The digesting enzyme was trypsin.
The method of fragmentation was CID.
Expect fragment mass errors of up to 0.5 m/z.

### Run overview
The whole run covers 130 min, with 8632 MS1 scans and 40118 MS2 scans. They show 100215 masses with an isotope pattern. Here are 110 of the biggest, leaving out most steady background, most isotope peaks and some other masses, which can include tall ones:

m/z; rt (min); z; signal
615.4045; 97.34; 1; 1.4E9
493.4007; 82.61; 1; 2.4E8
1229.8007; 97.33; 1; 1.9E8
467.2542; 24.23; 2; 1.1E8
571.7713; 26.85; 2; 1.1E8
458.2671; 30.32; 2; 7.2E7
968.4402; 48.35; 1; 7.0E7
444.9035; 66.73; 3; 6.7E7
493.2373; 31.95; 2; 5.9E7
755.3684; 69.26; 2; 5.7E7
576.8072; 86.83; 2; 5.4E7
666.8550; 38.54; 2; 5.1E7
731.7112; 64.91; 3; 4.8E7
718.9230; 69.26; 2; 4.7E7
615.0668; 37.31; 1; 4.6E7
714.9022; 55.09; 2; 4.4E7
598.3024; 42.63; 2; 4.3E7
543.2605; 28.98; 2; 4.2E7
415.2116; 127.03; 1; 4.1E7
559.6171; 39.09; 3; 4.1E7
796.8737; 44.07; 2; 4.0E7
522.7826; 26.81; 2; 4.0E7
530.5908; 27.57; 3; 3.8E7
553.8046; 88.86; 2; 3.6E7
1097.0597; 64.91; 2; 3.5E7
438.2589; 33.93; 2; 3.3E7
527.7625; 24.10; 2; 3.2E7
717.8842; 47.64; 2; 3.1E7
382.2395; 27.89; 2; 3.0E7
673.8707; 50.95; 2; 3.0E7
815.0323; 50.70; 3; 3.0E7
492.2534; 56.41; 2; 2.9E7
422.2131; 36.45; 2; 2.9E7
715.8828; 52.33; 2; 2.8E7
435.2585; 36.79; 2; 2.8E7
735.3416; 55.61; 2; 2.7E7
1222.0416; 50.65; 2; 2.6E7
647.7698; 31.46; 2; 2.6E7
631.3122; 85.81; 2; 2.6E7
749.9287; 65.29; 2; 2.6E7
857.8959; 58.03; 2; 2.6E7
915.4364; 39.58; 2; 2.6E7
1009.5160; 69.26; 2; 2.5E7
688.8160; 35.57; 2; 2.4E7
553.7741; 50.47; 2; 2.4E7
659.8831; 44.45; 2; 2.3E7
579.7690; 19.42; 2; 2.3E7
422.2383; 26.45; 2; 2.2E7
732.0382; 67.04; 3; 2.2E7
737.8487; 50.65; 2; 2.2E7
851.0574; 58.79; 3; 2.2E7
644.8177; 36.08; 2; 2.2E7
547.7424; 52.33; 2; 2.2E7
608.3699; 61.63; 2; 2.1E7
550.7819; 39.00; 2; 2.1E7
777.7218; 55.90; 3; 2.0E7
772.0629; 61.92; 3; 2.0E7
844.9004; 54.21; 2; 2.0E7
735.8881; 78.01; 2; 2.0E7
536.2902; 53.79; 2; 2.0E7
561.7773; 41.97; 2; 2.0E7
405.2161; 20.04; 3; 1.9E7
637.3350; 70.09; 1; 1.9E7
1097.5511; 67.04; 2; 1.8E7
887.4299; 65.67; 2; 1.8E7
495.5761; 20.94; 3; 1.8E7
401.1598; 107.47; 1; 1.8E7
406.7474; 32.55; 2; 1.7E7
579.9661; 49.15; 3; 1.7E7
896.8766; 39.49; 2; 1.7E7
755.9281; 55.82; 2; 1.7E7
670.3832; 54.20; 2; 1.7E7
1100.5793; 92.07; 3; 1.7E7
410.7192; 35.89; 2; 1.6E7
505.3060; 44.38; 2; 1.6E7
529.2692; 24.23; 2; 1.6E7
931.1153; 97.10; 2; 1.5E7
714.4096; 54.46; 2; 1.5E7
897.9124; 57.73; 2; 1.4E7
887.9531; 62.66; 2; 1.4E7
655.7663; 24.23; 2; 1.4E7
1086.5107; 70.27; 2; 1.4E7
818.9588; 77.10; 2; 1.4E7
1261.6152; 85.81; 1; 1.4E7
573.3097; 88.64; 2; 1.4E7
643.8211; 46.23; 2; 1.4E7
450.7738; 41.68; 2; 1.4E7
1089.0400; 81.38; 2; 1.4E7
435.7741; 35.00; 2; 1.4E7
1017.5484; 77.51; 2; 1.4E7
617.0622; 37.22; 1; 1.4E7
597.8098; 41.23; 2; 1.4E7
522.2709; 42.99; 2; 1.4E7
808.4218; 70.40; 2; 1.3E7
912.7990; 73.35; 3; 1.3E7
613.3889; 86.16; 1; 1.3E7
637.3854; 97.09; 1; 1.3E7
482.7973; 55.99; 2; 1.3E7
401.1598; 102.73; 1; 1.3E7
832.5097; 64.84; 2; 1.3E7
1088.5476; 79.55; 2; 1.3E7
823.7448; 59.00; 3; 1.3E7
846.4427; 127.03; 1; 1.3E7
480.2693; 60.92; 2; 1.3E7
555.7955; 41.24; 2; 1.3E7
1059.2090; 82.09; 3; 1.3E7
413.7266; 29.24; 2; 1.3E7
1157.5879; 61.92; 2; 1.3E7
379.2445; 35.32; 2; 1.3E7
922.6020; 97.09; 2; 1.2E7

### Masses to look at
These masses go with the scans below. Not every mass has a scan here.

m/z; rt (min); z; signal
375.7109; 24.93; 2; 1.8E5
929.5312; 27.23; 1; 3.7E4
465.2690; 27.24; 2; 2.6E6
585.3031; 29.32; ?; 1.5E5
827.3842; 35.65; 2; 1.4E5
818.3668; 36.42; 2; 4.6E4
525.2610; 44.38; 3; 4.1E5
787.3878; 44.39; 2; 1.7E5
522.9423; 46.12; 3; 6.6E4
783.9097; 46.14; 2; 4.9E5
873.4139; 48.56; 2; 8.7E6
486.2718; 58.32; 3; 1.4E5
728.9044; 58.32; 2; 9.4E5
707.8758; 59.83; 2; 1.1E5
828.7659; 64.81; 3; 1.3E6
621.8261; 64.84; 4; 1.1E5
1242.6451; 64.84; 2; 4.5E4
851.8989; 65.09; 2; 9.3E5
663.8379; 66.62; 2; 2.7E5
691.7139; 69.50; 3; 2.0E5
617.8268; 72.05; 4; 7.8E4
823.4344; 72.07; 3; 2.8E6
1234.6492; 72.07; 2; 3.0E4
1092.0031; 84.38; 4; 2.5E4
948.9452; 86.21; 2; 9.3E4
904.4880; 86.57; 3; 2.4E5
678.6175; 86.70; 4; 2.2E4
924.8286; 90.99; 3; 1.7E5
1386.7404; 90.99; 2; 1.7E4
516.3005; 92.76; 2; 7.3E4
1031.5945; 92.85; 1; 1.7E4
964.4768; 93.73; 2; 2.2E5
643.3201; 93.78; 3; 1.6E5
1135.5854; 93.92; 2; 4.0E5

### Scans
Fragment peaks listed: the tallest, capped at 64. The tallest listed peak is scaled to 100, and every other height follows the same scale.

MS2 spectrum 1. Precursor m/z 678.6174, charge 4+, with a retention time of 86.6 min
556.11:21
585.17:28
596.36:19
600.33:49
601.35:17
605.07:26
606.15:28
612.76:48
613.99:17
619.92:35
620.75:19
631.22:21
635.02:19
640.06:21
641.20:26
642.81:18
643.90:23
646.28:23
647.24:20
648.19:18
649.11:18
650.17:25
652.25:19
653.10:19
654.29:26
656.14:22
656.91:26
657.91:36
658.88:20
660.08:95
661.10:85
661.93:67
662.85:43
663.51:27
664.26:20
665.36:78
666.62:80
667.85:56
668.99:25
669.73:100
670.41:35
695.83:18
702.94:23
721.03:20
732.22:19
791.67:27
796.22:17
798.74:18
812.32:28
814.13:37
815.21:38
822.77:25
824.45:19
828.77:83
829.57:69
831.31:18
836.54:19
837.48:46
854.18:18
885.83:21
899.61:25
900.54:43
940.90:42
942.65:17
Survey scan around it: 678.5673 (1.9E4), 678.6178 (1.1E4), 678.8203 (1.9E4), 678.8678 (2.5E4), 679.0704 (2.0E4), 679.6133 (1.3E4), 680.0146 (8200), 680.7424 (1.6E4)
First choice: NILSSVGIEPDEDRLELLLSQVSGK
Estimated confidence: 60%
Close rivals: none
Peak annotations: b17^2 at 940.90

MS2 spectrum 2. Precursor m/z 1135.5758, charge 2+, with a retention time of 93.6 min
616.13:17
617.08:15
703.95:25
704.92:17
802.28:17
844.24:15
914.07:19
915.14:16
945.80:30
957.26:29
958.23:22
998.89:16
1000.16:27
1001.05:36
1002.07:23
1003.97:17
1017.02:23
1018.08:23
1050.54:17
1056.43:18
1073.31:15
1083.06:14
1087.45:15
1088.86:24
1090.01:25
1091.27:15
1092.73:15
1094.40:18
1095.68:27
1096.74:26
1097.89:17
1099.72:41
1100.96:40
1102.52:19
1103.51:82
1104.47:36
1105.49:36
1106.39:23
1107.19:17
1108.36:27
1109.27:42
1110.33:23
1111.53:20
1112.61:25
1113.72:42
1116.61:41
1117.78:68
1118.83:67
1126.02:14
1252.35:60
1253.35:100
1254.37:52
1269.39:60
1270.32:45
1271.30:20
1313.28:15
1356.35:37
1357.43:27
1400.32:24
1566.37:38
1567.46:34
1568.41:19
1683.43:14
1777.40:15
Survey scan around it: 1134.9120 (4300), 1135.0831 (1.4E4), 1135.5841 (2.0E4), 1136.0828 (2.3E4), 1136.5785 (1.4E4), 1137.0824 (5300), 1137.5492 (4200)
First choice: FDYYDPISPWALDIGGSLIK
Estimated confidence: 90%
Close rivals: none
Peak annotations: b5 at 703.95, y8 at 802.28, b7 at 914.07, b8 at 1001.05, b8 iso1 at 1002.07, y12 at 1269.39, y12 iso1 at 1270.32, y13 at 1356.35, y13 iso1 at 1357.43

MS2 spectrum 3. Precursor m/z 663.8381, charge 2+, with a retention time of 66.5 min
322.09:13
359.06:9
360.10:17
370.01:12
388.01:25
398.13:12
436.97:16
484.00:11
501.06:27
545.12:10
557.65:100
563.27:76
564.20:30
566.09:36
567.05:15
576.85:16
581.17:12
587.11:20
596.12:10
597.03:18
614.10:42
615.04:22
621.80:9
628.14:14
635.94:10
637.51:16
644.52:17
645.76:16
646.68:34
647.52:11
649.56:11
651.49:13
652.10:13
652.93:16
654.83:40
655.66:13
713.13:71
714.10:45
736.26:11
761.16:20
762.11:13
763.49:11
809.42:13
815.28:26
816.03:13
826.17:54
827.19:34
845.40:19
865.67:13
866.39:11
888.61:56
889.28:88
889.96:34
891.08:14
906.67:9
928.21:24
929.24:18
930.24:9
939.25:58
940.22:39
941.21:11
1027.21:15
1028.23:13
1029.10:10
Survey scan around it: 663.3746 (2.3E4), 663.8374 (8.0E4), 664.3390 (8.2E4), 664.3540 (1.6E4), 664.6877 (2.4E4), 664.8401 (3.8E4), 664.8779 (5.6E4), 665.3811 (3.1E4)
First choice: SSNVLLFEDFR
Estimated confidence: 99%
Close rivals: none
Peak annotations: y2 at 322.09, b4-18 at 370.01, b4 at 388.01, y3 at 436.97, b5-17 at 484.00, b5 at 501.06, y4 at 566.09, y4 iso1 at 567.05, b6-18 at 596.12, b6 at 614.10, b6 iso1 at 615.04, parent-18^2 at 654.83, y5 at 713.13, b7 at 761.16, y6 at 826.17, y6 iso1 at 827.19, y7 at 939.25, y7 iso1 at 940.22

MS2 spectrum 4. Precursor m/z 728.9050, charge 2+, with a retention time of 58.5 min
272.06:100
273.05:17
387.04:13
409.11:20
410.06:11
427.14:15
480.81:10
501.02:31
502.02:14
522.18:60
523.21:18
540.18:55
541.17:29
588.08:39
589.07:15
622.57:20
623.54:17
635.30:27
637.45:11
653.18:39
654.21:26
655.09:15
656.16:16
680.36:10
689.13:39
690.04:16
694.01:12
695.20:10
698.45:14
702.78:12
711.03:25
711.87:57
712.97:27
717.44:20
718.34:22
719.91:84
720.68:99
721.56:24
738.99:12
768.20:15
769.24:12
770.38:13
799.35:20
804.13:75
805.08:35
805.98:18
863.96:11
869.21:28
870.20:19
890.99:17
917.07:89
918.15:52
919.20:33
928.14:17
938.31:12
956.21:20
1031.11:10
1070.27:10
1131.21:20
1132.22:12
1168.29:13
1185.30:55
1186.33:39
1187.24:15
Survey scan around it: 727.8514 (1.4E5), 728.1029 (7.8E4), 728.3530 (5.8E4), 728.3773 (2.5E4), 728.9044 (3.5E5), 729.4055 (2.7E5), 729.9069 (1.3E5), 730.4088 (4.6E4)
First choice: VLITILDTSNDPR
Estimated confidence: 99%
Close rivals: none
Peak annotations: y2 at 272.06, y3 at 387.04, b4-18 at 409.11, b4 at 427.14, y4 at 501.02, b5-18 at 522.18, b5-18 iso1 at 523.21, b5 at 540.18, y5 at 588.08, y5 iso1 at 589.07, b6-18 at 635.30, b6 at 653.18, y6 at 689.13, y6 iso1 at 690.04, parent-18^2 at 719.91, parent-17^2 at 720.68, b7 at 768.20, y7 at 804.13, y7 iso1 at 805.08, b8 at 869.21, b8 iso1 at 870.20, y8 at 917.07, y8 iso1 at 918.15, b9-18 at 938.31, b9 at 956.21, b10 at 1070.27, y10 at 1131.21, y10 iso1 at 1132.22, b11 at 1185.30, b11 iso1 at 1186.33

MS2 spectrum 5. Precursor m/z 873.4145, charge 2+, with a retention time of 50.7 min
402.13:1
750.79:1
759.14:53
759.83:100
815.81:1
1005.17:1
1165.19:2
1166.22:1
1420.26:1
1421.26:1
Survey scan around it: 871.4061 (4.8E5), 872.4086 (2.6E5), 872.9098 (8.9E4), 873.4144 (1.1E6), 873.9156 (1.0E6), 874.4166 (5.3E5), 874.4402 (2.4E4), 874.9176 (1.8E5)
First choice: IFDDVAEQC(+57.02)HEAALK
Estimated confidence: 55%
Close rivals: none
Peak annotations: no assignments

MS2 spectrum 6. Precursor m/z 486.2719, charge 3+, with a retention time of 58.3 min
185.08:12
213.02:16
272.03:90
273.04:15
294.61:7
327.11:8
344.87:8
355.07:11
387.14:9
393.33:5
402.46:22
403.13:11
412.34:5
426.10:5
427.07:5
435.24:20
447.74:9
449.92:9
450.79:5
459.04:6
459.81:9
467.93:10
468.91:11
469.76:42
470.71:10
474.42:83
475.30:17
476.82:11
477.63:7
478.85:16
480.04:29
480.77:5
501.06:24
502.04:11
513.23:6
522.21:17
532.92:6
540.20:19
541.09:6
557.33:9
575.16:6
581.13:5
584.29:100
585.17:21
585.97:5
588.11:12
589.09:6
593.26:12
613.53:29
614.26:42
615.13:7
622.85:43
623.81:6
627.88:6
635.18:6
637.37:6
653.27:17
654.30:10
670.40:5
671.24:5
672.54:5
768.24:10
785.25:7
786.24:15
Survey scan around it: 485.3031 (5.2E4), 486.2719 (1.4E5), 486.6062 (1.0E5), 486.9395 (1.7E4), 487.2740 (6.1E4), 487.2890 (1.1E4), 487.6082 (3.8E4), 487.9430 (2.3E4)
The same neutral mass as scan 4, in a different charge state and at about the same time. The peaks in common include that scan's b5, b6, y2, y3, y4 and y5.
First choice: VLITILDTSNDPR
Estimated confidence: 99%
Close rivals: none
Peak annotations: b2 at 213.02, y2 at 272.03, y5^2 at 294.61, b6^2 at 327.11, y3 at 387.14, y7^2 at 402.46, b8-18^2 at 426.10, b8^2 at 435.24, y8^2 at 459.04, b9-18^2 at 469.76, b9^2 at 478.85, y4 at 501.06, y4 iso1 at 502.04, b5-18 at 522.21, b5 at 540.20, b5 iso1 at 541.09, b11-18^2 at 584.29, y5 at 588.11, y5 iso1 at 589.09, b11^2 at 593.26, y11^2 at 622.85, b6 at 653.27, y7-18 at 786.24

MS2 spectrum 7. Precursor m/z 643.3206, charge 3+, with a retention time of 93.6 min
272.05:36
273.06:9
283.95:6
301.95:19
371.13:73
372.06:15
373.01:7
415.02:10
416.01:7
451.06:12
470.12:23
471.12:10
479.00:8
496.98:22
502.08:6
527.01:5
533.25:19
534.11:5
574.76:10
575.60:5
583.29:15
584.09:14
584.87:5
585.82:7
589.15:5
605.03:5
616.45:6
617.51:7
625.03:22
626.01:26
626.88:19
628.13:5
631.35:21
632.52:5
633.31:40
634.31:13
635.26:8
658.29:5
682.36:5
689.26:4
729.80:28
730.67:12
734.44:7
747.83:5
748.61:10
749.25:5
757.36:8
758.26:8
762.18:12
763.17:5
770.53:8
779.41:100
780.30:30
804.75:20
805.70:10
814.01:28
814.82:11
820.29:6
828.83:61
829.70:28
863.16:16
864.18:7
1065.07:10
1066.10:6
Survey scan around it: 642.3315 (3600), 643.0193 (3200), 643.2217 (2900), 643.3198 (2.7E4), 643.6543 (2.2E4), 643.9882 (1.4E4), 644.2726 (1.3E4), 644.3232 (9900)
First choice: DWLSSYEALTEYVVPR
Estimated confidence: 99%
Close rivals: none
Peak annotations: y2 at 272.05, b2-18 at 283.95, b2 at 301.95, y3 at 371.13, y3 iso1 at 372.06, b3 at 415.02, y4 at 470.12, b4 at 502.08, b9^2 at 533.25, b10-18^2 at 574.76, b5 at 589.15, y5 at 633.31, y5 iso1 at 634.31, b12^2 at 729.80, y13^2 at 757.36, y6 at 762.18, y6 iso1 at 763.17, b13^2 at 779.41, y14^2 at 814.01, b14^2 at 828.83, y7 or b7-18 at 863.16

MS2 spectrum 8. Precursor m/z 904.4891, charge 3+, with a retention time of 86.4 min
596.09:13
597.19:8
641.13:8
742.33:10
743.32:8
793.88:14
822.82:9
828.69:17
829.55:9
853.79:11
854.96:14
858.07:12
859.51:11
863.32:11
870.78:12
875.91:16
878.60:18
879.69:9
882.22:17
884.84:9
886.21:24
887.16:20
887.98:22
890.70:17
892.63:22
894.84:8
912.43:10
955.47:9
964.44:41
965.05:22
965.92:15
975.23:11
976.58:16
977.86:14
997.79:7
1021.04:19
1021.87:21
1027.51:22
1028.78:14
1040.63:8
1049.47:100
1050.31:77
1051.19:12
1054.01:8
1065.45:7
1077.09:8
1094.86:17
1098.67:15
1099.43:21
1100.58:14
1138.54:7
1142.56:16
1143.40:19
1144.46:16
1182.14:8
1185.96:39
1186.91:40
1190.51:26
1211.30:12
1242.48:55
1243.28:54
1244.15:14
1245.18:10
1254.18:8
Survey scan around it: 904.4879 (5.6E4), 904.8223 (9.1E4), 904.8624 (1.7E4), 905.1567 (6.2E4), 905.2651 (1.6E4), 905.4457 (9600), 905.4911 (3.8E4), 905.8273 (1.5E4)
First choice: NILSSVGIEPDEDRLELLLSQVSGK
Estimated confidence: 99%
Close rivals: none
Peak annotations: y14^2 at 793.88, y17^2 at 964.44, b18^2 at 997.79, y18^2 at 1021.04, y19-18^2 at 1040.63, y19^2 at 1049.47, b19^2 at 1054.01, y20^2 at 1099.43, y21^2 at 1142.56, y22^2 at 1185.96, b22^2 at 1211.30, y23^2 at 1242.48

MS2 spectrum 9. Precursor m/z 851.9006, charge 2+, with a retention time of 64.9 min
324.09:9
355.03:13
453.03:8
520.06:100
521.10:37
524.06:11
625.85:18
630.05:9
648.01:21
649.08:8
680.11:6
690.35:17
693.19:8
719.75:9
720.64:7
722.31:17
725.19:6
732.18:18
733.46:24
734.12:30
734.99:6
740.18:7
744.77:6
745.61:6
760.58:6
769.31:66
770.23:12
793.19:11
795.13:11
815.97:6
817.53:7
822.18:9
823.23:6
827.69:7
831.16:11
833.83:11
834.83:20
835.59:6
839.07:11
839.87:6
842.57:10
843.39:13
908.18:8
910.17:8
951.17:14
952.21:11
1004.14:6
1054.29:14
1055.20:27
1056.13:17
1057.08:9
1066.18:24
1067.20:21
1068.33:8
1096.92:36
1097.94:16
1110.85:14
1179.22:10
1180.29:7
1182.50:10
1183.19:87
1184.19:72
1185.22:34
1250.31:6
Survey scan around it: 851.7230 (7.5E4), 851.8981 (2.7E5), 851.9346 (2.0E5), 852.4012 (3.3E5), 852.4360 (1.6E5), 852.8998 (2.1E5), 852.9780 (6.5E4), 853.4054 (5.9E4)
First choice: VC(+57.02)PSHVLDFQPGEAF
Estimated confidence: 99%
Close rivals: none
Peak annotations: y5 at 520.06, y5 iso1 at 521.10, y6-18 or y11^2 at 630.05, y6 at 648.01, y6 iso1 at 649.08, b6 at 680.11, y13^2 at 722.31, b13^2 at 734.12, b14^2 at 769.31, b7 at 793.19, y7 at 795.13, parent-18^2 at 842.57, b8 at 908.18, y8 at 910.17, b9 at 1055.20, b9 iso1 at 1056.13, b10 at 1183.19, b10 iso1 at 1184.19

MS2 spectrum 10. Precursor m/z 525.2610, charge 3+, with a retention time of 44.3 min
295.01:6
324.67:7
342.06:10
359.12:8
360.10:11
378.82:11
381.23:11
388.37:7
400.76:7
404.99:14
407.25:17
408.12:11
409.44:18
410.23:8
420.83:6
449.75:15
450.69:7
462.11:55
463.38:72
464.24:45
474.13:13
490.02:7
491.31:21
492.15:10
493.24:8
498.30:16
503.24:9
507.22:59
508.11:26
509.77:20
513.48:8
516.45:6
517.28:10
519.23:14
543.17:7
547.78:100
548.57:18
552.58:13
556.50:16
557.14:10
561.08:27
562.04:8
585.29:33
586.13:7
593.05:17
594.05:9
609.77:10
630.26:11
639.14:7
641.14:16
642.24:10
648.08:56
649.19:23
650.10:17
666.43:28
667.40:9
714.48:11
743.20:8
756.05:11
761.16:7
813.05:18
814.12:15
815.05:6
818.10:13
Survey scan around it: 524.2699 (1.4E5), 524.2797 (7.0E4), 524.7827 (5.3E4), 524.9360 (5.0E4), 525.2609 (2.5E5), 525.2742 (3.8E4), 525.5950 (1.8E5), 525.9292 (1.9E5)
First choice: RYCGIYGISVGEEK
Estimated confidence: 99%
Close rivals: none
Peak annotations: y6^2 at 324.67, y7^2 at 381.23, y3 at 404.99, b7^2 at 407.25, y8^2 at 409.44, y4 at 462.11, b8^2 at 463.38, y9^2 at 491.31, b9^2 at 507.22, parent-18^3 at 519.23, y5-18 at 543.17, y10^2 at 547.78, b10^2 at 556.50, y5 at 561.08, y5 iso1 at 562.04, b11^2 at 585.29, b5 at 593.05, y6 at 648.08, y6 iso1 at 649.19, y7 at 761.16

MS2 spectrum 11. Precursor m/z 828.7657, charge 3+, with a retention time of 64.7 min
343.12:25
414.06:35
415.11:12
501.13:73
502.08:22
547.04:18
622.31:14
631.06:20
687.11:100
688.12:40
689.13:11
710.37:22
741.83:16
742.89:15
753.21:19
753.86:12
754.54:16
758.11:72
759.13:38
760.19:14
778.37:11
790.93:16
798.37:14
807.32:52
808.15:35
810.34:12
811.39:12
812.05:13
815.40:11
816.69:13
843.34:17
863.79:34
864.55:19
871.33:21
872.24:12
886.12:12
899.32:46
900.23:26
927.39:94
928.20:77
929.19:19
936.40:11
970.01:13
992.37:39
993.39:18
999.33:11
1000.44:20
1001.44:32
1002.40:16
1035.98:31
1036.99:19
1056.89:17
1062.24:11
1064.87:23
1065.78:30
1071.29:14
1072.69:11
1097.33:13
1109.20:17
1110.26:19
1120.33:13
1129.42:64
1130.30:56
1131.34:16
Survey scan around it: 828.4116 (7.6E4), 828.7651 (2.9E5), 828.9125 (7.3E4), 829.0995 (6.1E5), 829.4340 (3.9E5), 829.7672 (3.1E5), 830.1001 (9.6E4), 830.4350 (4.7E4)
First choice: ILEQM(+15.99)PISALEKDEIAWSAPAR
Estimated confidence: 99%
Close rivals: none
Peak annotations: y3 at 343.12, y4 at 414.06, y4 iso1 at 415.11, y5 at 501.13, y5 iso1 at 502.08, y11^2 at 622.31, b5 at 631.06, y6 at 687.11, y6 iso1 at 688.12, y7 at 758.11, y7 iso1 at 759.13, b14-18^2 at 798.37, b14^2 at 807.32, b15^2 at 863.79, y8 at 871.33, y8 iso1 at 872.24, b16^2 at 899.32, y17^2 at 927.39, b17^2 at 992.37, b9 at 999.33, y9 at 1000.44, y18^2 at 1001.44, b18^2 at 1035.98, y19^2 at 1064.87, b19^2 at 1071.29, y10-18 at 1097.33, b20^2 or y20-18^2 at 1120.33, y20^2 at 1129.42

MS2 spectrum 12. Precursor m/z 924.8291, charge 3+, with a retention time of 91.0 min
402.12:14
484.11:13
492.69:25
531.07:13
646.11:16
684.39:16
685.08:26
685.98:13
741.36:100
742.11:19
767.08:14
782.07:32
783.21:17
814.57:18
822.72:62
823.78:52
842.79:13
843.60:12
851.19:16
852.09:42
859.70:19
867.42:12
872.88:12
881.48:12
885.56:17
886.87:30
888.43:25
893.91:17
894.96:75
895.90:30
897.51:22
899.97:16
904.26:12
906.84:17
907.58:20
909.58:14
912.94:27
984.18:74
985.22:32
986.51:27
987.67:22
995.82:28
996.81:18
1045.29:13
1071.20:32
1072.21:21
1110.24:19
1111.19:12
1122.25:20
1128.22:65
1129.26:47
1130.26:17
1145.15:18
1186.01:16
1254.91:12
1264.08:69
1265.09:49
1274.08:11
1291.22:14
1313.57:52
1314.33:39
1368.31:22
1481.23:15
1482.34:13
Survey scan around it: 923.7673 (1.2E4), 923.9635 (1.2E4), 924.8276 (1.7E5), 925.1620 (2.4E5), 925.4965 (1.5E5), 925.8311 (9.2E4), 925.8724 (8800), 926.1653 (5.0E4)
First choice: ILSGIAQVGSAIEELYGSPQDIEGVVK
Estimated confidence: 99%
Close rivals: none
Peak annotations: y4 at 402.12, b5 at 484.11, y9^2 at 492.69, y5 at 531.07, y12^2 at 646.11, b14^2 at 685.08, b15^2 at 741.36, y14^2 at 767.08, b8 at 782.07, b8 iso1 at 783.21, b16^2 at 822.72, b17^2 at 851.19, y16^2 at 888.43, b18^2 at 894.96, y9 at 984.18, y9 iso1 at 985.22, y19^2 at 995.82, y20^2 at 1045.29, y10 at 1071.20, y10 iso1 at 1072.21, b12 or y11-18 at 1110.24, y11 at 1128.22, y11 iso1 at 1129.26, y22^2 at 1145.15, b23^2 at 1186.01, b25-18^2 at 1254.91, b25^2 at 1264.08, y12 at 1291.22, b26^2 at 1313.57, b14 at 1368.31

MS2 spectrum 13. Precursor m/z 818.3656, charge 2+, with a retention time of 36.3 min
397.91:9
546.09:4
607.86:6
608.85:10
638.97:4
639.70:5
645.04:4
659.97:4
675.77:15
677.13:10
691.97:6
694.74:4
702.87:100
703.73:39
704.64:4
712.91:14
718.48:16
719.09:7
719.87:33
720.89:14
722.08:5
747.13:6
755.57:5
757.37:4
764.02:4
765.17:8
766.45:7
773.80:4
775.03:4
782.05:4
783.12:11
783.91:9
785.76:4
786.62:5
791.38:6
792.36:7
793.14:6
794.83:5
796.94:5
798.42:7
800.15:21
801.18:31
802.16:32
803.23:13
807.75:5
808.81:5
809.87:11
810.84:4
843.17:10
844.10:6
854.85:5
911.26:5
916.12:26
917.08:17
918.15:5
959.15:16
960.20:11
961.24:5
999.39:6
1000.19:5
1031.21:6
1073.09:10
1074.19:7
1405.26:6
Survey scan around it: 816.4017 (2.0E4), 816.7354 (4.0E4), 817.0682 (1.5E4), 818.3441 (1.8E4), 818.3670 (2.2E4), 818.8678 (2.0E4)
First choice: AC(+57.02)PSFNPGC(+57.02)VSTNPK
Estimated confidence: 90%
Close rivals: none
Peak annotations: b4-18 at 397.91, y5 at 546.09, y6 at 645.04, b6-17 at 659.97, b6 at 677.13, y13^2 at 702.87, y14^2 at 783.12, y9 at 959.15, y9 iso1 at 960.20, y10 or b10-17 at 1073.09

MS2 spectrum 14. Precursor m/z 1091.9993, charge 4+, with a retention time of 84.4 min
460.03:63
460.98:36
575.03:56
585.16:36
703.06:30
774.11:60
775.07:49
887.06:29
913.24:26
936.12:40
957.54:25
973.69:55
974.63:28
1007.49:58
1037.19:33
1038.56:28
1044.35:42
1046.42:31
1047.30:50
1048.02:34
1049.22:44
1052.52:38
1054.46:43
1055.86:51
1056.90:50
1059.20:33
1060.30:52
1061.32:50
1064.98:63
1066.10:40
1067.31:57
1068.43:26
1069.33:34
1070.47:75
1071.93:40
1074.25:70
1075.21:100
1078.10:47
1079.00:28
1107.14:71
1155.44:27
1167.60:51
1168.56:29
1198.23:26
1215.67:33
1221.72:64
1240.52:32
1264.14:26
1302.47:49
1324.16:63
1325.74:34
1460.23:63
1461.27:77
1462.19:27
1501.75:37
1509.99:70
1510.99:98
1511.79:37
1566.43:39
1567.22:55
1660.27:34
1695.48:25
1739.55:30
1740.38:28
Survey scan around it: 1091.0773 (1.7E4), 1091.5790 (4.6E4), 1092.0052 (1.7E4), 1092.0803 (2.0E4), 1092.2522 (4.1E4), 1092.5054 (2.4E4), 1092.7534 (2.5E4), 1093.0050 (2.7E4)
First choice: (+42.01)-ADTFLFTSESVNEGHPDKLC(+57.02)DQISDAVLDAC(+57.02)LAQDPESK
Estimated confidence: 90%
Close rivals: none
Peak annotations: y4 at 460.03, y5 at 575.03, y6 at 703.06, y7 at 774.11, y8 at 887.06, y9 at 1047.30, b9 at 1054.46, b33^3 at 1221.72, b11 at 1240.52, b34^3 at 1264.14, b23^2 at 1324.16, b27^2 at 1509.99, b28^2 at 1566.43, b31^2 at 1739.55

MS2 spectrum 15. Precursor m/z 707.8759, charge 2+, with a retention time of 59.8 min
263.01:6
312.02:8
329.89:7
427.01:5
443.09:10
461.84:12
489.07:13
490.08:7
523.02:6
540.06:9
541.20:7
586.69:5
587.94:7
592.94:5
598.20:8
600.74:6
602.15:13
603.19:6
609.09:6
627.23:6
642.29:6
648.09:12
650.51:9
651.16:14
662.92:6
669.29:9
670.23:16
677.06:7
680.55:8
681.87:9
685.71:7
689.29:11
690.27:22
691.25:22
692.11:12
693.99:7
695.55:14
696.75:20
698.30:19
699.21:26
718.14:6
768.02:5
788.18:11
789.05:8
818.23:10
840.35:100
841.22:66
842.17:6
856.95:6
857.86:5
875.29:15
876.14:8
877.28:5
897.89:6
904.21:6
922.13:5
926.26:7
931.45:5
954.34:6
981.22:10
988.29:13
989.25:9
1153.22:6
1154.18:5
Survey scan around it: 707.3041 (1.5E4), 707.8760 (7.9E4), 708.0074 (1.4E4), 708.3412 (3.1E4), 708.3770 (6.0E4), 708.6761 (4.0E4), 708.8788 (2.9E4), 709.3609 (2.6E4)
First choice: NPSQLSWINLSR
Estimated confidence: 99%
Close rivals: none
Peak annotations: b4 at 427.01, y4 at 489.07, b5-17 at 523.02, b5 at 540.06, y5 at 602.15, y5 iso1 at 603.19, b6-18 at 609.09, b6 at 627.23, y11^2 at 651.16, y6 at 788.18, y7 at 875.29, y7 iso1 at 876.14, b8 at 926.26, y8 at 988.29, y8 iso1 at 989.25

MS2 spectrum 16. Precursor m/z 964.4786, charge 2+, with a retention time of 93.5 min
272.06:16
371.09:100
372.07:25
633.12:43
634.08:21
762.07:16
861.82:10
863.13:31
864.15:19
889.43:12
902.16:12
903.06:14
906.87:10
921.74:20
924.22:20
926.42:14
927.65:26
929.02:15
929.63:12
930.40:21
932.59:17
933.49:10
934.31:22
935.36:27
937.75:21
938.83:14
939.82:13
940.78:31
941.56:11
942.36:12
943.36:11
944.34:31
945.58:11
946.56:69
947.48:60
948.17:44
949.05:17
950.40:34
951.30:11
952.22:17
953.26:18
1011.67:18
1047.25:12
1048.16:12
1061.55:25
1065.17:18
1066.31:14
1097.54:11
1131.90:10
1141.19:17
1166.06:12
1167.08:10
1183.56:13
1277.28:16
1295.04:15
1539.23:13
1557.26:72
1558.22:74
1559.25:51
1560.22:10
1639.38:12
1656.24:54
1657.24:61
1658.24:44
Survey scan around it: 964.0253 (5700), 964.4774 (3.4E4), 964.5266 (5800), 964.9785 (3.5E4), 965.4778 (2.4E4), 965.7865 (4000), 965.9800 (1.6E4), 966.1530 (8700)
The same neutral mass as scan 7, in a different charge state and at about the same time. Shared peaks include that scan's y2, y3, y5 and y6.
First choice: DWLSSYEALTEYVVPR
Estimated confidence: 99%
Close rivals: none
Peak annotations: y2 at 272.06, y3 at 371.09, y3 iso1 at 372.07, y5 at 633.12, y5 iso1 at 634.08, y6 at 762.07, y7 or b7-18 at 863.13, y15^2 at 906.87, a8 at 924.22, b8-18 at 934.31, b8 at 952.22, y9 or b9-18 at 1047.25, b9 at 1065.17, b9 iso1 at 1066.31, b11-18 at 1277.28, b13 at 1557.26, b13 iso1 at 1558.22

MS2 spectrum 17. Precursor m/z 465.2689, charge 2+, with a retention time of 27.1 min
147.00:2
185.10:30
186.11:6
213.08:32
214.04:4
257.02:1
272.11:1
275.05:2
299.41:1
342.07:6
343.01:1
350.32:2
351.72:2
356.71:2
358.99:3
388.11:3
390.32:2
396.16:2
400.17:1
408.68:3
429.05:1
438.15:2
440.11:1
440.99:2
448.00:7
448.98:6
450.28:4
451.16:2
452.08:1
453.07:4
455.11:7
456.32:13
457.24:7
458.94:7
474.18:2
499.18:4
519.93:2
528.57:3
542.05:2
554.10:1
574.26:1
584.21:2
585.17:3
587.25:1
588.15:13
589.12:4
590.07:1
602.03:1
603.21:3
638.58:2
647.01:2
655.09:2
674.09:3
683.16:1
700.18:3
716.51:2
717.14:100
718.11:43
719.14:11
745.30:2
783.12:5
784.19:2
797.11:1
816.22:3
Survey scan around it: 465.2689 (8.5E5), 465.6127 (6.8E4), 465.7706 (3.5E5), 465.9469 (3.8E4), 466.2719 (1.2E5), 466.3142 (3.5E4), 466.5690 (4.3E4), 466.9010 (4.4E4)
First choice: LVEEALQK
Estimated confidence: 95%
Close rivals: none
Peak annotations: a2 at 185.10, b2 at 213.08, y2 at 275.05, b3 at 342.07, y6^2 at 358.99, y3 at 388.11, y7^2 at 408.68, b4-18 at 453.07, parent-18^2 at 456.32, y5 at 588.15, y5 iso1 at 589.12, b6 at 655.09, y6-17 at 700.18, y6 at 717.14, y6 iso1 at 718.11, b7 at 783.12, b7 iso1 at 784.19, y7 at 816.22

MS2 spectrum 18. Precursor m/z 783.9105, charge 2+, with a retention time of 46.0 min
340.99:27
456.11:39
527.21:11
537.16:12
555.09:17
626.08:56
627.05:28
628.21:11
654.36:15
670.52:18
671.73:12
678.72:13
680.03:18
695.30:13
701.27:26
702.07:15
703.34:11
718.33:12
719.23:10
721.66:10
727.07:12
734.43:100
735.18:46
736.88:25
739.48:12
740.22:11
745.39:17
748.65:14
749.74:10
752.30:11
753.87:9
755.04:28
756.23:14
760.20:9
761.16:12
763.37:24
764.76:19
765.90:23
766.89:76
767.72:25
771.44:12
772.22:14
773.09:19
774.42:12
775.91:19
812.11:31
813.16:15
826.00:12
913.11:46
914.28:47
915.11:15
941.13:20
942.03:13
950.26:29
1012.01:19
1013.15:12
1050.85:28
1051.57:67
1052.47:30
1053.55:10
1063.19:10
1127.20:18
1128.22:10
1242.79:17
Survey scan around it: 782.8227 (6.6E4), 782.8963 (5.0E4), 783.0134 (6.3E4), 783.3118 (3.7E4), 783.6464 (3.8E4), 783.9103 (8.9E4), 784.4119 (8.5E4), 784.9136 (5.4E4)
First choice: VPGADDVTGEPLIQR
Estimated confidence: 85%
Close rivals: APGVDDVTGEPLIQR, probability 10%
More than one sequence is compatible with the scan.
Peak annotations (best match): b6 or y10-18^2 at 555.09, y5 at 626.08, y5 iso1 at 627.05, a8 at 727.07, y14^2 at 734.43, b8 at 755.04, b8 iso1 at 756.23, y7 or b9 at 812.11, y8 at 913.11, b10 at 941.13, b10 iso1 at 942.03, y10 at 1127.20, y10 iso1 at 1128.22

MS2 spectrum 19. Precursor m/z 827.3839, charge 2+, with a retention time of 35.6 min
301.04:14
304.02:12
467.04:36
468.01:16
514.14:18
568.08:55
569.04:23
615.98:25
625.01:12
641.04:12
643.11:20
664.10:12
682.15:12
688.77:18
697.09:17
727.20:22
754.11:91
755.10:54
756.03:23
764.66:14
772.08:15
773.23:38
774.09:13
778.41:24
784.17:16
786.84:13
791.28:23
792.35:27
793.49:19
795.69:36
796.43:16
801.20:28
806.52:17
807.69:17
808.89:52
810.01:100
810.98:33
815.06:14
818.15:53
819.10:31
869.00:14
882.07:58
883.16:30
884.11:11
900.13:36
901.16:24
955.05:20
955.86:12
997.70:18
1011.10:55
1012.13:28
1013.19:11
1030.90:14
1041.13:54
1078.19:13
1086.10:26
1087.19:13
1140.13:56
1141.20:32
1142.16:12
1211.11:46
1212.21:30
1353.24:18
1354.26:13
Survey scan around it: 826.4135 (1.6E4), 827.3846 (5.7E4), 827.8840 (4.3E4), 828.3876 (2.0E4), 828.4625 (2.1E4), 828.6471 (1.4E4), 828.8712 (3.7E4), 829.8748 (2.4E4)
First choice: LSELAEEQGETYER
Estimated confidence: 99%
Close rivals: none
Peak annotations: y2 at 304.02, y3 at 467.04, b5 at 514.14, y4 at 568.08, y4 iso1 at 569.04, b6-18 at 625.01, b6 at 643.11, y5 at 697.09, y12^2 at 727.20, y6 at 754.11, y6 iso1 at 755.10, b7 at 772.08, parent-18^2 at 818.15, y7 at 882.07, y7 iso1 at 883.16, b8 at 900.13, b8 iso1 at 901.16, y8 at 1011.10, y8 iso1 at 1012.13, b10 at 1086.10, b10 iso1 at 1087.19, y9 at 1140.13, y9 iso1 at 1141.20, y10 at 1211.11, y10 iso1 at 1212.21

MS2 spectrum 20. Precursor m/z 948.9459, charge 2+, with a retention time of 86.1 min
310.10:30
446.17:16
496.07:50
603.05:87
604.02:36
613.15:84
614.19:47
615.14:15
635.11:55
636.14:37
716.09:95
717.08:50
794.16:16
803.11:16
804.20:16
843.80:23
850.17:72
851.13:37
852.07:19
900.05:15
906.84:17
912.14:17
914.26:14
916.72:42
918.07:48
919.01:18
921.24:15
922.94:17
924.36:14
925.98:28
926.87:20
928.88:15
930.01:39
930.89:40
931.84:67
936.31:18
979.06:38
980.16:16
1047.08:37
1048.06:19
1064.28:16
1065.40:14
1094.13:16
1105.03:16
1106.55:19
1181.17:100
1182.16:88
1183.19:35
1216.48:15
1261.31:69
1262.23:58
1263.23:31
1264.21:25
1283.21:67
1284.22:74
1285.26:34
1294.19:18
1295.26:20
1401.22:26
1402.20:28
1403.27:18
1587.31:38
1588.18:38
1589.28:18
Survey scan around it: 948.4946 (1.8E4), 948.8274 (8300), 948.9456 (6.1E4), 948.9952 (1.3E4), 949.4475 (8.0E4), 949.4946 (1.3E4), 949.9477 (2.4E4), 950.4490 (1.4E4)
First choice: (-17.03)-QVTQYISDEPWAWYK
Estimated confidence: 99%
Close rivals: none
Peak annotations: y2 at 310.10, y3 at 496.07, b5 at 603.05, b5 iso1 at 604.02, b6 at 716.09, b6 iso1 at 717.08, b7 at 803.11, y13^2 at 843.80, y6 at 850.17, y6 iso1 at 851.13, b8-18 at 900.05, b8 at 918.07, b8 iso1 at 919.01, y7 at 979.06, y7 iso1 at 980.16, b9 at 1047.08, b9 iso1 at 1048.06, y8 at 1094.13, y9 at 1181.17, y9 iso1 at 1182.16, y10 at 1294.19, b12 at 1401.22, b12 iso1 at 1402.20, b13 at 1587.31, b13 iso1 at 1588.18

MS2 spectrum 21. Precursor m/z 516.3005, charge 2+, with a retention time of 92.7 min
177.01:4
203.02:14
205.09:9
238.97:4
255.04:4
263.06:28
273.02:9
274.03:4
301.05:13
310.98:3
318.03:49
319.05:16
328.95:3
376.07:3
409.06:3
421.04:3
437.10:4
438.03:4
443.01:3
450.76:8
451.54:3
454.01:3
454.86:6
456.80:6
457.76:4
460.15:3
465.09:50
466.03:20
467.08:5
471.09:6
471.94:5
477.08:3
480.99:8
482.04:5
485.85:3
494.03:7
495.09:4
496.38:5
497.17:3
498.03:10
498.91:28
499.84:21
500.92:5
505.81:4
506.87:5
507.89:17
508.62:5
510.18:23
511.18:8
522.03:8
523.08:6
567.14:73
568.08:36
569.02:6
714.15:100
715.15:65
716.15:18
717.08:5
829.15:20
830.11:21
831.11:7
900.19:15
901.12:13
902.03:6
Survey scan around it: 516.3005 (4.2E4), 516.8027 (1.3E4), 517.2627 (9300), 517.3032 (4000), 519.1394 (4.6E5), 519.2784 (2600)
First choice: GFIFGPPIAL
Estimated confidence: 98%
Close rivals: none
Peak annotations: a2 at 177.01, y2 at 203.02, b2 at 205.09, b3 at 318.03, a4 at 437.10, b4 at 465.09, b4 iso1 at 466.03, y5 at 510.18, y5 iso1 at 511.18, b5 at 522.03, y6 at 567.14, y6 iso1 at 568.08, y7 at 714.15, b8 at 829.15, b9 at 900.19

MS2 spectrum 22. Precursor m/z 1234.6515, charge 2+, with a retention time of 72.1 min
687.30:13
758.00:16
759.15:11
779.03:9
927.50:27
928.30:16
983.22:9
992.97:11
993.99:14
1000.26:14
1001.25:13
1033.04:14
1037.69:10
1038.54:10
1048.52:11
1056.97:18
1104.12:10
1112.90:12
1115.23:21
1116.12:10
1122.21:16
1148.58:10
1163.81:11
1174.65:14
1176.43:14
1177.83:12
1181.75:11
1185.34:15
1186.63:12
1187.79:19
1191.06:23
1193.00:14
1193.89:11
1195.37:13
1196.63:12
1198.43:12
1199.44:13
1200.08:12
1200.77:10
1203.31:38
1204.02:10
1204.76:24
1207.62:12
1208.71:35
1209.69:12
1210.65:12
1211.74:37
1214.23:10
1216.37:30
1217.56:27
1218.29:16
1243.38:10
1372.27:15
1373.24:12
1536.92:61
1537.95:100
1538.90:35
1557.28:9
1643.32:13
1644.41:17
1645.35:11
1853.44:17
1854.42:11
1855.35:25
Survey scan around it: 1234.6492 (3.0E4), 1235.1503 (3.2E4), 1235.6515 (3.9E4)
Against scan 11, the neutral mass is about 15.99 Da lighter. Shared peaks include scan 11's y7, y9 and y17^2. Moved by the same mass, divided by the ion's charge: scan 11's b9 to 983.22, y18^2 to 992.97, y19^2 to 1056.97.
First choice: ILEQMPISALEKDEIAWSAPAR
Estimated confidence: 99%
Close rivals: none
Peak annotations: y7 at 758.00, y17^2 at 927.50, b9 at 983.22, y18^2 at 992.97, y9 at 1000.26, y19^2 at 1056.97, y10 at 1115.23, y10 iso1 at 1116.12, y21^2 at 1177.83, y11 at 1243.38, y12 at 1372.27, y12 iso1 at 1373.24

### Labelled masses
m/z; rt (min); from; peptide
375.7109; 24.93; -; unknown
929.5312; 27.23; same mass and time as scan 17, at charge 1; LVEEALQK
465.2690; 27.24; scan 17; LVEEALQK
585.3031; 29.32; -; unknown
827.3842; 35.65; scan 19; LSELAEEQGETYER
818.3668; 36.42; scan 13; AC(+57.02)PSFNPGC(+57.02)VSTNPK
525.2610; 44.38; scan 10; RYCGIYGISVGEEK
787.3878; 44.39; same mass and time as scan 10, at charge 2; RYCGIYGISVGEEK
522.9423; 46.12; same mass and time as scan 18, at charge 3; VPGADDVTGEPLIQR
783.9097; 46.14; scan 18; VPGADDVTGEPLIQR
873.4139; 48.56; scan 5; IFDDVAEQC(+57.02)HEAALK (uncertain)
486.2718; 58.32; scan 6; VLITILDTSNDPR
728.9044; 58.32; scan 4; VLITILDTSNDPR
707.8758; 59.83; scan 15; NPSQLSWINLSR
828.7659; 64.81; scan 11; ILEQM(+15.99)PISALEKDEIAWSAPAR
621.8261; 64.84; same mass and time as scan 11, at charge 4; ILEQM(+15.99)PISALEKDEIAWSAPAR
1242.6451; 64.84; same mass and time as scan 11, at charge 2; ILEQM(+15.99)PISALEKDEIAWSAPAR
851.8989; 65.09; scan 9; VC(+57.02)PSHVLDFQPGEAF
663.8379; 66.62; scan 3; SSNVLLFEDFR
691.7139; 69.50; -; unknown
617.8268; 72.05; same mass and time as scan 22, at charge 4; ILEQMPISALEKDEIAWSAPAR
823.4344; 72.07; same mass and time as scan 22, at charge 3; ILEQMPISALEKDEIAWSAPAR
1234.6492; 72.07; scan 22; ILEQMPISALEKDEIAWSAPAR
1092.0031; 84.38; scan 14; (+42.01)-ADTFLFTSESVNEGHPDKLC(+57.02)DQISDAVLDAC(+57.02)LAQDPESK
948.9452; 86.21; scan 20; (-17.03)-QVTQYISDEPWAWYK
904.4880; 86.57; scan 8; NILSSVGIEPDEDRLELLLSQVSGK
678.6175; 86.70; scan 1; NILSSVGIEPDEDRLELLLSQVSGK (uncertain)
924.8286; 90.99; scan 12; ILSGIAQVGSAIEELYGSPQDIEGVVK
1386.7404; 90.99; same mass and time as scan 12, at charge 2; ILSGIAQVGSAIEELYGSPQDIEGVVK
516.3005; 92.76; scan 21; GFIFGPPIAL
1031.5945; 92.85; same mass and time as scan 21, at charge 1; GFIFGPPIAL
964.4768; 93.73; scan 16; DWLSSYEALTEYVVPR
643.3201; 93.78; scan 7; DWLSSYEALTEYVVPR
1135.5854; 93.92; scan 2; FDYYDPISPWALDIGGSLIK